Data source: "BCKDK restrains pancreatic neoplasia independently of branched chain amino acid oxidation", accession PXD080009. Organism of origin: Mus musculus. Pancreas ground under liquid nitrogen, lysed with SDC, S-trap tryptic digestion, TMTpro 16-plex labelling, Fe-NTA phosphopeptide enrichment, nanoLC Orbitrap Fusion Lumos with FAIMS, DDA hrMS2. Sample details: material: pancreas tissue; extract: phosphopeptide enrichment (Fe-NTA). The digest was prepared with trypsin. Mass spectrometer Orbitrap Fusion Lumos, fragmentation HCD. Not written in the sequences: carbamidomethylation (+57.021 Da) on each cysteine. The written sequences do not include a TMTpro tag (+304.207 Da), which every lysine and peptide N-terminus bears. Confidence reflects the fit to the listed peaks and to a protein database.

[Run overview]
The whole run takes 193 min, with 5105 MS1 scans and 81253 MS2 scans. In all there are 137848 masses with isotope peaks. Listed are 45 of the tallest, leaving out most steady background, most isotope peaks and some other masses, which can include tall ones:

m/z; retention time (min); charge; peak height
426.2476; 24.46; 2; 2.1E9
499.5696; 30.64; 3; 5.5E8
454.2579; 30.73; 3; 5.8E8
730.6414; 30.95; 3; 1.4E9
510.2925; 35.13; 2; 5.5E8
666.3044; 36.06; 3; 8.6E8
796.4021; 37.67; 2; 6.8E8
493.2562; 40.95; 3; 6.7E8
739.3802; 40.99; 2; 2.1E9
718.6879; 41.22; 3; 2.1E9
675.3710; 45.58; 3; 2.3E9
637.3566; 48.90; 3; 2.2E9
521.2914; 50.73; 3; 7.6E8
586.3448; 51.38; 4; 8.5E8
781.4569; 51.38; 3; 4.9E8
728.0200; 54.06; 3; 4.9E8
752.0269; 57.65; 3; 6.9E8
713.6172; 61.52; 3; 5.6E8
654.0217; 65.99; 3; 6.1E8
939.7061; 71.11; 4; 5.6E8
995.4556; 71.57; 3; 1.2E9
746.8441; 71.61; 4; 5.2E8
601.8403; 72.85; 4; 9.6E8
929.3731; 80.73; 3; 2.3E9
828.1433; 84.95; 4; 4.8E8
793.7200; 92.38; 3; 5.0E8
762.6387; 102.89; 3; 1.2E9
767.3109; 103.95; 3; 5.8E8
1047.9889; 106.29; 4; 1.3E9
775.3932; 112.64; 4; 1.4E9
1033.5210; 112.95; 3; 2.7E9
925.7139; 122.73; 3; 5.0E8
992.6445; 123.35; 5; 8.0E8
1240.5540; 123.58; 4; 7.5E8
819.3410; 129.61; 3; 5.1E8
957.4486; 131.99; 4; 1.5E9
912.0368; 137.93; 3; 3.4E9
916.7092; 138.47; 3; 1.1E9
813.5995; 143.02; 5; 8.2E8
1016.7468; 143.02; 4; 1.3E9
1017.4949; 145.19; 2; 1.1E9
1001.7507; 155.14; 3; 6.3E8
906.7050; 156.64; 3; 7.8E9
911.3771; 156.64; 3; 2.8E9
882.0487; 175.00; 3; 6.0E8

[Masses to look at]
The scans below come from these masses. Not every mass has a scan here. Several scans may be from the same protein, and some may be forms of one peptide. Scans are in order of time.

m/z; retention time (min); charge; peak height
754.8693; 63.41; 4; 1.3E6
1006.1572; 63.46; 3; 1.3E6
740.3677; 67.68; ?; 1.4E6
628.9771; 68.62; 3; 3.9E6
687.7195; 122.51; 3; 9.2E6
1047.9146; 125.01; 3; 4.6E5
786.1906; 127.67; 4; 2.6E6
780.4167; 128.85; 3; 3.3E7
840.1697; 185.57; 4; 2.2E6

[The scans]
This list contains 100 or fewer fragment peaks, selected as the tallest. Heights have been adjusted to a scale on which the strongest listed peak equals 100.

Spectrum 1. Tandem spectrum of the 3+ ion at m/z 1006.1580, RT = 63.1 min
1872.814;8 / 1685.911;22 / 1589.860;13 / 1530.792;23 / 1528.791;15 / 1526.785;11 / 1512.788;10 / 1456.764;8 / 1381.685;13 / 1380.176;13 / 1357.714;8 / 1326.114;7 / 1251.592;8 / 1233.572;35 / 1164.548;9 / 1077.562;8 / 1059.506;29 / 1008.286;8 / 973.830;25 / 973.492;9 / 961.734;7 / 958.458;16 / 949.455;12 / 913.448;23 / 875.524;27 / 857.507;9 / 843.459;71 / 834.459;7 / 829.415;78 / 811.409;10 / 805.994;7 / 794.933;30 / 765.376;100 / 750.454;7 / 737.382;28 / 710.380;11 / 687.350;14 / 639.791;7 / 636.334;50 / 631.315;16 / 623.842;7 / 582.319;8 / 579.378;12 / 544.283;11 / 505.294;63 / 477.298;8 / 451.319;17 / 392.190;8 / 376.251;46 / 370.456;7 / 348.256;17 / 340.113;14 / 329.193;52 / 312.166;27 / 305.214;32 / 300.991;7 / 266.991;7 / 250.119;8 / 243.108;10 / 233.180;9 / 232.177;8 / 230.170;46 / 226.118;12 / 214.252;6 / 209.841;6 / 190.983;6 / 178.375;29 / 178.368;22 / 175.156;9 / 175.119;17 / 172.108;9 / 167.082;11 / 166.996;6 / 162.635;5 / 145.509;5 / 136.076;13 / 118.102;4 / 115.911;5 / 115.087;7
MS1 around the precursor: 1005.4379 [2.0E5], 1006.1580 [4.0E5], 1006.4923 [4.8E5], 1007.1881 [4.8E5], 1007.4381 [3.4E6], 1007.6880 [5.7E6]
Peak annotations:
ion	m/z
y1	175.12
y3	329.19
y5	544.28
y6	631.32
y8	829.42
y9	958.46
y10	1059.51
y12++	794.93
y13	1685.91
y13++	843.46
b1	376.25
b2	505.29
b3	636.33
b4	765.38
b6	949.46
b8	1164.55
y3-NH3	312.17
y8-H2O	811.41
y13-H2O++	834.46
y18-H3PO4++	1077.56
b9-H3PO4	1233.57
a1	348.26
a2	477.30
a4	737.38
precursor-H3PO4+++	973.49
QP internal	226.12
PPKTE internal	857.51
whole tag	305.21
precursor-H3PO4+++ 13C	973.83
Top hit: AEMEPSSQS[Phospho]PPKTEPTSSQPGR - high; AEMEPSS[Phospho]QSPPKTEPTSSQPGR - very low
Source protein: Testis specific 10 interacting protein (Tsga10ip, A0A494BAR6)

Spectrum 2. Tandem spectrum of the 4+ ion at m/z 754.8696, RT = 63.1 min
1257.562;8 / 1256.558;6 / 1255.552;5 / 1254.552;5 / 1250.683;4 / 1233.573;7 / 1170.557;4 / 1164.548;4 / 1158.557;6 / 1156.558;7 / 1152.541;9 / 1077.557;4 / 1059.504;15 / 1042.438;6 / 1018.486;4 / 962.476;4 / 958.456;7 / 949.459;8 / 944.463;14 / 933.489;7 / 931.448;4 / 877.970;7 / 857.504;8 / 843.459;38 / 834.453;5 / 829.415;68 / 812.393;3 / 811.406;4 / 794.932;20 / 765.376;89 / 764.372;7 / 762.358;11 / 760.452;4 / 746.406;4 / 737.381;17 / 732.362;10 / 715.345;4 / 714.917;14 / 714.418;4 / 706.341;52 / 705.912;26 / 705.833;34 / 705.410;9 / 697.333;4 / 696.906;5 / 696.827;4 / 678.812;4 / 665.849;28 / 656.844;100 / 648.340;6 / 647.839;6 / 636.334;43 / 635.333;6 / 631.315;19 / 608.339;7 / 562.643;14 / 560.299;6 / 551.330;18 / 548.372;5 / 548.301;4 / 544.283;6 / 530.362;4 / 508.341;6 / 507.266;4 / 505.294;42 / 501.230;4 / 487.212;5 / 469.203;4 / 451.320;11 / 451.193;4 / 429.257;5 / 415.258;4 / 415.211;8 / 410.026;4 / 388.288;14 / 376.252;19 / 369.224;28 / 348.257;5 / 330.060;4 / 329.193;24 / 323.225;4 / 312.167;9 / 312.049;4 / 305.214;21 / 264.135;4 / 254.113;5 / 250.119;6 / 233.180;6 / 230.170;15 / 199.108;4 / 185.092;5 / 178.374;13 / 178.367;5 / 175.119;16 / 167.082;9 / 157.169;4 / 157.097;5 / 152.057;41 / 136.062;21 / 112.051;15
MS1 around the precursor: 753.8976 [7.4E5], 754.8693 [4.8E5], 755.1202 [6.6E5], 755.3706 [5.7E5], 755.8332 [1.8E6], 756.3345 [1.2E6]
Same neutral mass as scan 1, at another charge and at about the same time. The peaks in common include scan 1's y3, y5, y6, y8, y9, y10, y12++ and y13++.
Peak annotations:
ion	m/z
y1	175.12
y3	329.19
y5	544.28
y6	631.32
y7	732.36
y8	829.42
y8++	415.21
y9	958.46
y10	1059.50
y11++	746.41
y12++	794.93
y13++	843.46
y13+++	562.64
b1	376.25
b2	505.29
b3	636.33
b4	765.38
b6	949.46
b8	1164.55
y3-NH3	312.17
y5-NH3++	264.14
y8-H2O	811.41
y8-NH3	812.39
y13-H2O++	834.45
y14-H3PO4++	877.97
y18-H3PO4++	1077.56
b6-H2O	931.45
b7-H2O	1018.49
b9-H3PO4	1233.57
a1	348.26
a3	608.34
a4	737.38
PS-CO internal	157.10
PS-H2O internal	167.08
PS internal	185.09
PT internal	199.11
PTSSQ internal	501.23
PK internal	530.36
PKTE internal	760.45
PPKTE internal	857.50
whole tag	305.21
Top hit: AEMEPSSQS[Phospho]PPKTEPTSSQPGR - very high
Source protein: Testis specific 10 interacting protein (Tsga10ip, A0A494BAR6)

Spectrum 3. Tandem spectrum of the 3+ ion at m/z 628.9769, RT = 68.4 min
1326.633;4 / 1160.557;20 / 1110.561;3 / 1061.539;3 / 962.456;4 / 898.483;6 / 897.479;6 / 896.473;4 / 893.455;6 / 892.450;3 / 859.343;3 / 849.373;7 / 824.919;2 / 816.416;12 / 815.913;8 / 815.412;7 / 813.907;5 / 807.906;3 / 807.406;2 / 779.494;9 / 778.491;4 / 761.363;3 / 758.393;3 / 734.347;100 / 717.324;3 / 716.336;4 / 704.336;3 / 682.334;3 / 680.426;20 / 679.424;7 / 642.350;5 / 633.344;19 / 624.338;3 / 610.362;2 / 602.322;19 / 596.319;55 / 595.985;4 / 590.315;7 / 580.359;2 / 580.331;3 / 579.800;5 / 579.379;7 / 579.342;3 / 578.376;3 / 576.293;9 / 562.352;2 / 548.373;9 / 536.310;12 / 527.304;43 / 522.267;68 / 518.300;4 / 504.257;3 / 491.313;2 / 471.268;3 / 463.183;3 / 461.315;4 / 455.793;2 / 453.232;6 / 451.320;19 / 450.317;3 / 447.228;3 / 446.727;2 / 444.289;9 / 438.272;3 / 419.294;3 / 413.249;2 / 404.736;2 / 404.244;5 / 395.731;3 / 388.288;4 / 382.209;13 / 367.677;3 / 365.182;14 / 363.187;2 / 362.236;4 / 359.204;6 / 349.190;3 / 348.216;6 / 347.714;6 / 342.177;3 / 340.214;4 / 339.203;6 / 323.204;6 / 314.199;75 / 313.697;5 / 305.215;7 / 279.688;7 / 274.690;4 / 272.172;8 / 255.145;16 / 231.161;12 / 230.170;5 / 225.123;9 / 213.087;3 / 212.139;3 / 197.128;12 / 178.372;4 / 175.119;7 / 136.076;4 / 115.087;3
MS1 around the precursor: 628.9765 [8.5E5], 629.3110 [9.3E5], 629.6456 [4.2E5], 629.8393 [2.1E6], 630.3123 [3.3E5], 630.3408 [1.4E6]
Peak annotations:
ion	m/z
y1	175.12
y2	272.17
y3	359.20
y4	522.27
y6	734.35
y6++	367.68
y7	849.37
y8	962.46
y10	1160.56
b1	461.32
b1++	231.16
b2++	279.69
b3++	363.19
b7++	576.29
b9++	682.33
y2-NH3	255.15
y3-NH3	342.18
y4-H2O	504.26
y6-H2O	716.34
y6-NH3	717.32
y12-H3PO4	1326.63
b3-H3PO4++	314.20
b5-H3PO4++	413.25
b5-H2O++	453.23
b7-H3PO4++	527.30
b9-H3PO4++	633.34
b11-H3PO4++	758.39
precursor-H3PO4+++	596.32
DP internal	213.09
PDYS internal	463.18
immonium Y	136.08
whole tag	305.22
Top hit: RPS[Phospho]PTLDPDYSPR - very high
Source protein: Testis specific 10 interacting protein (Tsga10ip, A0A494BAR6)

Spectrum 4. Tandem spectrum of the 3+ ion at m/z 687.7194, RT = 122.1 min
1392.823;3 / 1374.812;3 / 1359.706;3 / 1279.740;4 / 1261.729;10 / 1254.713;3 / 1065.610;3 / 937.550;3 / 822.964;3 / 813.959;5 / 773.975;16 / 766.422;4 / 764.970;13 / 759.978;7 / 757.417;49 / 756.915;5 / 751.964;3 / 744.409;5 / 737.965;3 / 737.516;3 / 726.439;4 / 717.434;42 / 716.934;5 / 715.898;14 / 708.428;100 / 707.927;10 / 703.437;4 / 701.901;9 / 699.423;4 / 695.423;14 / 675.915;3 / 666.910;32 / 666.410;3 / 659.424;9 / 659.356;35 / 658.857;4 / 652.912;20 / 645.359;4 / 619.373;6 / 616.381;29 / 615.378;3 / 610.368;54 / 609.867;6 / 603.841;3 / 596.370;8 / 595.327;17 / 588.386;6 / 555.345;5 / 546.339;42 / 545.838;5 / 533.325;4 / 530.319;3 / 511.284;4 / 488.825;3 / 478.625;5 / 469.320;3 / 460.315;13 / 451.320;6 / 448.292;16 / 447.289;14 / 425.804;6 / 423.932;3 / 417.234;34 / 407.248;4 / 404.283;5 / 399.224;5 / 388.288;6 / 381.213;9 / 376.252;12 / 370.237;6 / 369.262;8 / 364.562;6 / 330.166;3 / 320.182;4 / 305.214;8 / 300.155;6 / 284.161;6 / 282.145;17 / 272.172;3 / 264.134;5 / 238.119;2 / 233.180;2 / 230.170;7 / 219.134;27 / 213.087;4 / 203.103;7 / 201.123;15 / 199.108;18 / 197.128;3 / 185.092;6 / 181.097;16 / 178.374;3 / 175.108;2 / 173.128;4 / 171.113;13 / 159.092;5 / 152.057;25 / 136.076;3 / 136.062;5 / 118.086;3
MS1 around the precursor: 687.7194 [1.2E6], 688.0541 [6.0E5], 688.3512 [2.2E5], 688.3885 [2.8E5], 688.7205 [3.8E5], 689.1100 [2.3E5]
Peak annotations:
ion	m/z
y1	118.09
y2	219.13
y3	320.18
y4	417.23
y5	530.32
b1	737.52
b1++	369.26
b2++	425.80
b5++	595.33
b6++	659.36
b7++	715.90
b8++	766.42
b9++	822.96
y2-H2O	201.12
y4-H2O	399.22
y7-H2O	726.44
b3-H3PO4++	460.32
b4-H3PO4++	488.83
b5-H3PO4++	546.34
b6-H3PO4++	610.37
b7-H3PO4++	666.91
b8-H3PO4++	717.43
b8-H2O++	757.42
b9-H3PO4++	773.98
b9-H2O++	813.96
PT-CO internal	171.11
TT-CO internal	175.11
PT-H2O internal	181.10
TT-H2O internal	185.09
PT internal	199.11
TT internal	203.10
PTT-H2O internal	282.15
PTT internal	300.16
whole tag	305.21
Top hit: KLS[Phospho]GDQITLPTTV - very high
Source protein: Receptor-binding cancer antigen expressed on SiSo cells (Ebag9, Q9D0V7)

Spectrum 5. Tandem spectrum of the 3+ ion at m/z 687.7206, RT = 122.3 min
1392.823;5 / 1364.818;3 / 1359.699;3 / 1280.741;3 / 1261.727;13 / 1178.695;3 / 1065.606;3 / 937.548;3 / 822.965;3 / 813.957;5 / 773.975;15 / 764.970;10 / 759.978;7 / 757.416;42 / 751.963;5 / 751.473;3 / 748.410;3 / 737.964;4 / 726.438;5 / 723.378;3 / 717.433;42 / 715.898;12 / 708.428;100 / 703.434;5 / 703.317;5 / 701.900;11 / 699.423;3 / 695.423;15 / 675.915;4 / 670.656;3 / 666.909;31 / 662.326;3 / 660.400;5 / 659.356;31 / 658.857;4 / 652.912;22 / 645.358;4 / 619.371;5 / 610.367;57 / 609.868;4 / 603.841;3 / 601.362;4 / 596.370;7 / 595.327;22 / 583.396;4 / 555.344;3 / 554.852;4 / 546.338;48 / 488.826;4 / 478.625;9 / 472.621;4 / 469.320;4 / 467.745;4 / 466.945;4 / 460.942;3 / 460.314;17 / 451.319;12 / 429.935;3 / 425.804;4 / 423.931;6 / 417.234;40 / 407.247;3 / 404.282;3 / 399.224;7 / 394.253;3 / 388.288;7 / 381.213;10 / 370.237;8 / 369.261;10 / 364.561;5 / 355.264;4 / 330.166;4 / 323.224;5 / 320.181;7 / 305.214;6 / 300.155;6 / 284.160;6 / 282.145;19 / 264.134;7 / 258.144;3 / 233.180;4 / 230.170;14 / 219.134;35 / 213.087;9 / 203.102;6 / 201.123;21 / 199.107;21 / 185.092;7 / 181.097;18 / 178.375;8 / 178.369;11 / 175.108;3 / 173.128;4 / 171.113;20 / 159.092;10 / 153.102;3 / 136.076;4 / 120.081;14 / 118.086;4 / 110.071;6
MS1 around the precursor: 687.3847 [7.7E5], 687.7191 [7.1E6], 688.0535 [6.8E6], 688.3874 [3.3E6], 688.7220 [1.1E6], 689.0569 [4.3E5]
Same precursor as scan 4 and at about the same time. Shared peaks include scan 4's b5++, b6++, b7++, b9++, y1, y2, y3 and y4.
Peak annotations:
ion	m/z
y1	118.09
y2	219.13
y3	320.18
y4	417.23
b1++	369.26
b2++	425.80
b5++	595.33
b6++	659.36
b7++	715.90
b9++	822.97
y2-H2O	201.12
y4-H2O	399.22
y7-H2O	726.44
b3-H3PO4++	460.31
b4-H3PO4++	488.83
b5-H3PO4++	546.34
b6-H3PO4++	610.37
b7-H3PO4++	666.91
b8-H3PO4++	717.43
b8-H2O++	757.42
b9-H3PO4++	773.98
b9-H2O++	813.96
PT-CO internal	171.11
TT-CO internal	175.11
PT-H2O internal	181.10
TT-H2O internal	185.09
PT internal	199.11
TT internal	203.10
PTT-H2O internal	282.15
PTT internal	300.16
whole tag	305.21
Top hit: KLS[Phospho]GDQITLPTTV - very high
Source protein: Receptor-binding cancer antigen expressed on SiSo cells (Ebag9, Q9D0V7)

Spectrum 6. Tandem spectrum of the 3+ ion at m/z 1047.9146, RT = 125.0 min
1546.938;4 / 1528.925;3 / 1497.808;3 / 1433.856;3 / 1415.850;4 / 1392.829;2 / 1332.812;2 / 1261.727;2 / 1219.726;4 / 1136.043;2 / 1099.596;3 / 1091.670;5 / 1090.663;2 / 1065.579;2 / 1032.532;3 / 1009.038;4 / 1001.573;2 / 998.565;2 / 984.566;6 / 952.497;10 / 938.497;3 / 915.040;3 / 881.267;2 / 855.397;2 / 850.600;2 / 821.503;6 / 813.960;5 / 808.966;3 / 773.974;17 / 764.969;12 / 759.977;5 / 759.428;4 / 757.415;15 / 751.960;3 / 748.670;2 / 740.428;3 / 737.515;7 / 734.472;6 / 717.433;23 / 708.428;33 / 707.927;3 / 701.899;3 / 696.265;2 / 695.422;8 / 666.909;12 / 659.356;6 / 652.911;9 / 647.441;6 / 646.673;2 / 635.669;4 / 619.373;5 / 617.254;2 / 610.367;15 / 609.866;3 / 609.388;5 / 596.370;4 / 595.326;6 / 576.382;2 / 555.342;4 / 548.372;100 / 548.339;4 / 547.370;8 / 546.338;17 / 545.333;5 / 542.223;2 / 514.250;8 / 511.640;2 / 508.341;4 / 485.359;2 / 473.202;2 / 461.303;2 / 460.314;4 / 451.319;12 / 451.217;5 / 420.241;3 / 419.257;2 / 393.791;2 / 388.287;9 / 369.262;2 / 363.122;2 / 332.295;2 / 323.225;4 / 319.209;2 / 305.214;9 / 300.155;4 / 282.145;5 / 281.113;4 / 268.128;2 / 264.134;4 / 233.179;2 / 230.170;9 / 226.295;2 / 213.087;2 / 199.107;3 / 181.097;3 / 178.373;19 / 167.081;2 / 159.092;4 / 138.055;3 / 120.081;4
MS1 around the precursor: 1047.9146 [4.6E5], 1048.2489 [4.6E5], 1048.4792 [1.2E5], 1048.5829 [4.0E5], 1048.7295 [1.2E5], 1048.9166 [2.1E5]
Relative to scan 5, the neutral mass is about 1080.58 Da heavier. Shared peaks include that scan's b1++, b5++ and b6++. Shifted by that mass: that scan's y4 to 1497.81 (y11 here).
Peak annotations:
ion	m/z
y1	451.32
y2	548.37
y3	647.44
y4	734.47
y5	821.50
y6	984.57
y7	1099.60
y11	1497.81
b1	737.52
b1++	369.26
b2	850.60
b5++	595.33
b6++	659.36
b3-H3PO4++	460.31
b5-H3PO4	1091.67
b5-H3PO4++	546.34
b6-H3PO4	1219.73
b6-H3PO4++	610.37
b7-H3PO4	1332.81
b7-H3PO4++	666.91
b8-H3PO4	1433.86
b8-H2O++	757.42
b9-H3PO4	1546.94
b9-H3PO4++	773.97
b9-H2O++	813.96
PT-H2O internal	181.10
PT internal	199.11
PTT-H2O internal	282.15
PTT internal	300.16
PTTVD internal	514.25
whole tag	305.21
Top hit: KLS[Phospho]GDQITLPTTVDYSSVPK - very high
Source protein: Receptor-binding cancer antigen expressed on SiSo cells (Ebag9, Q9D0V7)

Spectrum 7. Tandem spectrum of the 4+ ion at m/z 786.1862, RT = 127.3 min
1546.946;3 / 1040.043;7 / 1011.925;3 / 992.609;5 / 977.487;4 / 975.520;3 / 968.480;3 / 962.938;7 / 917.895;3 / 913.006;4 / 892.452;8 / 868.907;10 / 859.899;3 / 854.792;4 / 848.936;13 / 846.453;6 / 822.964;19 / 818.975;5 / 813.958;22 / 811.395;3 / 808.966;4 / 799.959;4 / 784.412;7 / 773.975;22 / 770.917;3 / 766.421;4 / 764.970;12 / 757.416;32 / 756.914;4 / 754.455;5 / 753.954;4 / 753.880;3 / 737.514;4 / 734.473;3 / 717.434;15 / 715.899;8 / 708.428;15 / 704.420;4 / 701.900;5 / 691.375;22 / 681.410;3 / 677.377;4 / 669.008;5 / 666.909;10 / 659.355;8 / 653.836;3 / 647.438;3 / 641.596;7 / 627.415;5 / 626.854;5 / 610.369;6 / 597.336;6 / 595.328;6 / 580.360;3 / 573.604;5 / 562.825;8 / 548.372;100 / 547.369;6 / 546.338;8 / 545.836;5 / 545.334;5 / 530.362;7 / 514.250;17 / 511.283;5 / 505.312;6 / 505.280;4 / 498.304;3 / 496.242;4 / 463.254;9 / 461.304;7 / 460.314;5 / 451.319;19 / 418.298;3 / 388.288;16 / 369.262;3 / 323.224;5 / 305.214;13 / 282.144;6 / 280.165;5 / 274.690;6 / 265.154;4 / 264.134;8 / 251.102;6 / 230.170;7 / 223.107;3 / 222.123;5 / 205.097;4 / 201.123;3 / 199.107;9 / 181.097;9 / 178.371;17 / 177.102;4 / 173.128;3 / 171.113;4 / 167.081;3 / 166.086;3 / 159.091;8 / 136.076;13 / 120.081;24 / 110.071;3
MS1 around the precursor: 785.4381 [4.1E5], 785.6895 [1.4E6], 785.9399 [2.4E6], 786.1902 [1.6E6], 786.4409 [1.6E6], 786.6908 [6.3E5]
The same neutral mass as scan 6, at another charge, but 2 min later. The peaks in common include that scan's b1, b1++, b5++, b6++, y1, y2, y3 and y4.
Peak annotations:
ion	m/z
y1	451.32
y2	548.37
y2++	274.69
y3	647.44
y4	734.47
b1	737.51
b1++	369.26
b5++	595.33
b6++	659.36
b7++	715.90
b8++	766.42
b9++	822.96
y2-H2O	530.36
b3-H3PO4++	460.31
b5-H3PO4++	546.34
b6-H3PO4++	610.37
b7-H3PO4++	666.91
b8-H2O++	757.42
b9-H3PO4	1546.95
b9-H3PO4++	773.98
b9-H2O++	813.96
PTTVD internal	514.25
immonium Y	136.08
whole tag	305.21
Top hit: KLS[Phospho]GDQITLPTTVDYSSVPK - very high
Source protein: Receptor-binding cancer antigen expressed on SiSo cells (Ebag9, Q9D0V7)

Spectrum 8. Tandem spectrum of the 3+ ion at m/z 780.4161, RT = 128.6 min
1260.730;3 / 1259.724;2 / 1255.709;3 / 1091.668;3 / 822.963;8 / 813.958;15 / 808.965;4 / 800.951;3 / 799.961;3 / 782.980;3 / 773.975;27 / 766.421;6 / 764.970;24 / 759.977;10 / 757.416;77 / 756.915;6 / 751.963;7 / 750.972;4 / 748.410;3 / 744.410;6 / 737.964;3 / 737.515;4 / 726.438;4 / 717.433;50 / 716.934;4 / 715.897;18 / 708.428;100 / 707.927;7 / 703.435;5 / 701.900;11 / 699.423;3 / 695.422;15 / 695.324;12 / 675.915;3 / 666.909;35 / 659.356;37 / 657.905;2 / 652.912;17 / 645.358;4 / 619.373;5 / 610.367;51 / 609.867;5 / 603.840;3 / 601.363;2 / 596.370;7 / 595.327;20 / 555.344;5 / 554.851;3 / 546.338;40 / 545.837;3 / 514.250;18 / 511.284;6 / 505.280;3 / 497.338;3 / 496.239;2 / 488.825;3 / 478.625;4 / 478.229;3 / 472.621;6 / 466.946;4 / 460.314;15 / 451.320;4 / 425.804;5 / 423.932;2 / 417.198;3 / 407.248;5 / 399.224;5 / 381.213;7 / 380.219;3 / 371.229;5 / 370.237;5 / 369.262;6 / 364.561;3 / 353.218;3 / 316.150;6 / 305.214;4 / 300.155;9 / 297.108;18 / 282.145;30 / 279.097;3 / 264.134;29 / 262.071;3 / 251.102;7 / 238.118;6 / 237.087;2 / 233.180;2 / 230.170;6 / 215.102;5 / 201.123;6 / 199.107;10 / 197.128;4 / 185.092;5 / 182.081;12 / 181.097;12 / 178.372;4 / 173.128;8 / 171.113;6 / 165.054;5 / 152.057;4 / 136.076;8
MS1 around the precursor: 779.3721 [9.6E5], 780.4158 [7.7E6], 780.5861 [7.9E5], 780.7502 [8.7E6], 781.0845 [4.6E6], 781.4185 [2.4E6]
Relative to scan 5, the neutral mass is about 278.09 Da heavier. Recurring here: that scan's b1++, b2++, b5++, b6++, b7++ and b9++. Moved by the same mass: scan 5's y4 to 695.32 (y6 here).
Peak annotations:
ion	m/z
y1	182.08
y2	297.11
y6	695.32
b1	737.52
b1++	369.26
b2++	425.80
b5++	595.33
b6++	659.36
b7++	715.90
b8++	766.42
b9++	822.96
y2-H2O	279.10
b3-H3PO4++	460.31
b4-H3PO4++	488.83
b5-H3PO4	1091.67
b5-H3PO4++	546.34
b6-H3PO4++	610.37
b7-H3PO4++	666.91
b8-H3PO4++	717.43
b8-H2O++	757.42
b9-H3PO4++	773.98
b9-H2O++	813.96
PT-CO internal	171.11
TV-CO internal	173.13
PT-H2O internal	181.10
PT internal	199.11
TV internal	201.12
VD internal	215.10
PTT-H2O internal	282.15
PTT internal	300.16
TVD internal	316.15
PTTV internal	399.22
TTVD internal	417.20
PTTVD internal	514.25
immonium Y	136.08
whole tag	305.21
Top hit: KLS[Phospho]GDQITLPTTVDY - very high
Source protein: Receptor-binding cancer antigen expressed on SiSo cells (Ebag9, Q9D0V7)

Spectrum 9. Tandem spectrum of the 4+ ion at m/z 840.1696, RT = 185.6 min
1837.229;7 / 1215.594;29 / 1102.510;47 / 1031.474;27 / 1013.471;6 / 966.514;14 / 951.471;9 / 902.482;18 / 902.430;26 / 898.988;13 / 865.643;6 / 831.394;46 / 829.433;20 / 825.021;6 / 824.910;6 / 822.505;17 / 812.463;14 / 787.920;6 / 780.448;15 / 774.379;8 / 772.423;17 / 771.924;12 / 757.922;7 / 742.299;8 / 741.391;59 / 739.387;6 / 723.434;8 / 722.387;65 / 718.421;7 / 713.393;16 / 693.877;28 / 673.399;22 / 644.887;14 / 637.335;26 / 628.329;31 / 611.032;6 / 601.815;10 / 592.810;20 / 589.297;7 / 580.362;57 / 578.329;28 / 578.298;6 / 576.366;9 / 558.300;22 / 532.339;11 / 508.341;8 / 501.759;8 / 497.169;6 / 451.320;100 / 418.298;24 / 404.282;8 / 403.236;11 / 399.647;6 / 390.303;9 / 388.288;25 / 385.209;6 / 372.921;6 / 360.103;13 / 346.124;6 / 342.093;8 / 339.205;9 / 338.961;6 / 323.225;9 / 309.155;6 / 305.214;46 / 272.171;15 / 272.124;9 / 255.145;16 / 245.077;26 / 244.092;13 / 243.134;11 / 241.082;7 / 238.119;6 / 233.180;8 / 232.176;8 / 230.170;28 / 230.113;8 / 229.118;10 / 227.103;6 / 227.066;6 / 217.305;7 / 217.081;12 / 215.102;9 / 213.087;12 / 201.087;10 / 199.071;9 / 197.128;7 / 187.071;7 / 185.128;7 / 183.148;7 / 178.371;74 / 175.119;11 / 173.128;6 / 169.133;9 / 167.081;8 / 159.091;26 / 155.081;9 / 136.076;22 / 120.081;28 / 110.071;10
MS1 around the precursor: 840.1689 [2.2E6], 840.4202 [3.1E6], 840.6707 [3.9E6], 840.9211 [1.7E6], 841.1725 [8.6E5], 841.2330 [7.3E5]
Peak annotations:
ion	m/z
y1	175.12
y2	272.17
y5	589.30
y7	774.38
y8	831.39
y9	902.43
y10	1031.47
y11	1102.51
y12	1215.59
b5++	501.76
b6++	558.30
b7++	601.82
b8++	637.34
b9++	693.88
b10++	722.39
b11++	771.92
b12++	829.43
b14++	951.47
y2-NH3	255.15
y10-H2O	1013.47
b3-H3PO4++	339.21
b4-H3PO4++	403.24
b7-H2O++	592.81
b8-H2O++	628.33
b9-H3PO4++	644.89
b10-H3PO4++	673.40
b12-H3PO4++	780.45
b14-H3PO4++	902.48
b15-H3PO4++	966.51
GVD internal	272.12
DED-H2O internal	342.09
DED internal	360.10
LGVD internal	385.21
immonium F	120.08
whole tag	305.21
b11++ 13C	772.42
Top hit: RFS[Phospho]QVLSALGVDEDQLLAEAGNAESTPR - very high
Source protein: Testis specific 10 interacting protein (Tsga10ip, A0A494BAR6)

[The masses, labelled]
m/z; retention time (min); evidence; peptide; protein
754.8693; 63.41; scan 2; AEMEPSSQS[Phospho]PPKTEPTSSQPGR; Tsga10ip
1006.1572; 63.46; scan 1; AEMEPSSQS[Phospho]PPKTEPTSSQPGR (site uncertain); Tsga10ip
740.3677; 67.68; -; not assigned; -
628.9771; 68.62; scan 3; RPS[Phospho]PTLDPDYSPR; Tsga10ip
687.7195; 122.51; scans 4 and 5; KLS[Phospho]GDQITLPTTV; Ebag9
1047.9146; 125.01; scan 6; KLS[Phospho]GDQITLPTTVDYSSVPK; Ebag9
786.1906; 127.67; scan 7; KLS[Phospho]GDQITLPTTVDYSSVPK; Ebag9
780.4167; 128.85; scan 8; KLS[Phospho]GDQITLPTTVDY; Ebag9
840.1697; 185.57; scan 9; RFS[Phospho]QVLSALGVDEDQLLAEAGNAESTPR; Tsga10ip

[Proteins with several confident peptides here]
- Scans 1, 2, 3 and 9: 3 peptides of Testis specific 10 interacting protein (Tsga10ip, A0A494BAR6). These scans cover residues 496-523 and 533-567 of its 570 residues.
- Scans 4, 5, 6, 7 and 8: 3 peptides of Receptor-binding cancer antigen expressed on SiSo cells (Ebag9, Q9D0V7). These scans cover residues 34-53 of its 213 residues.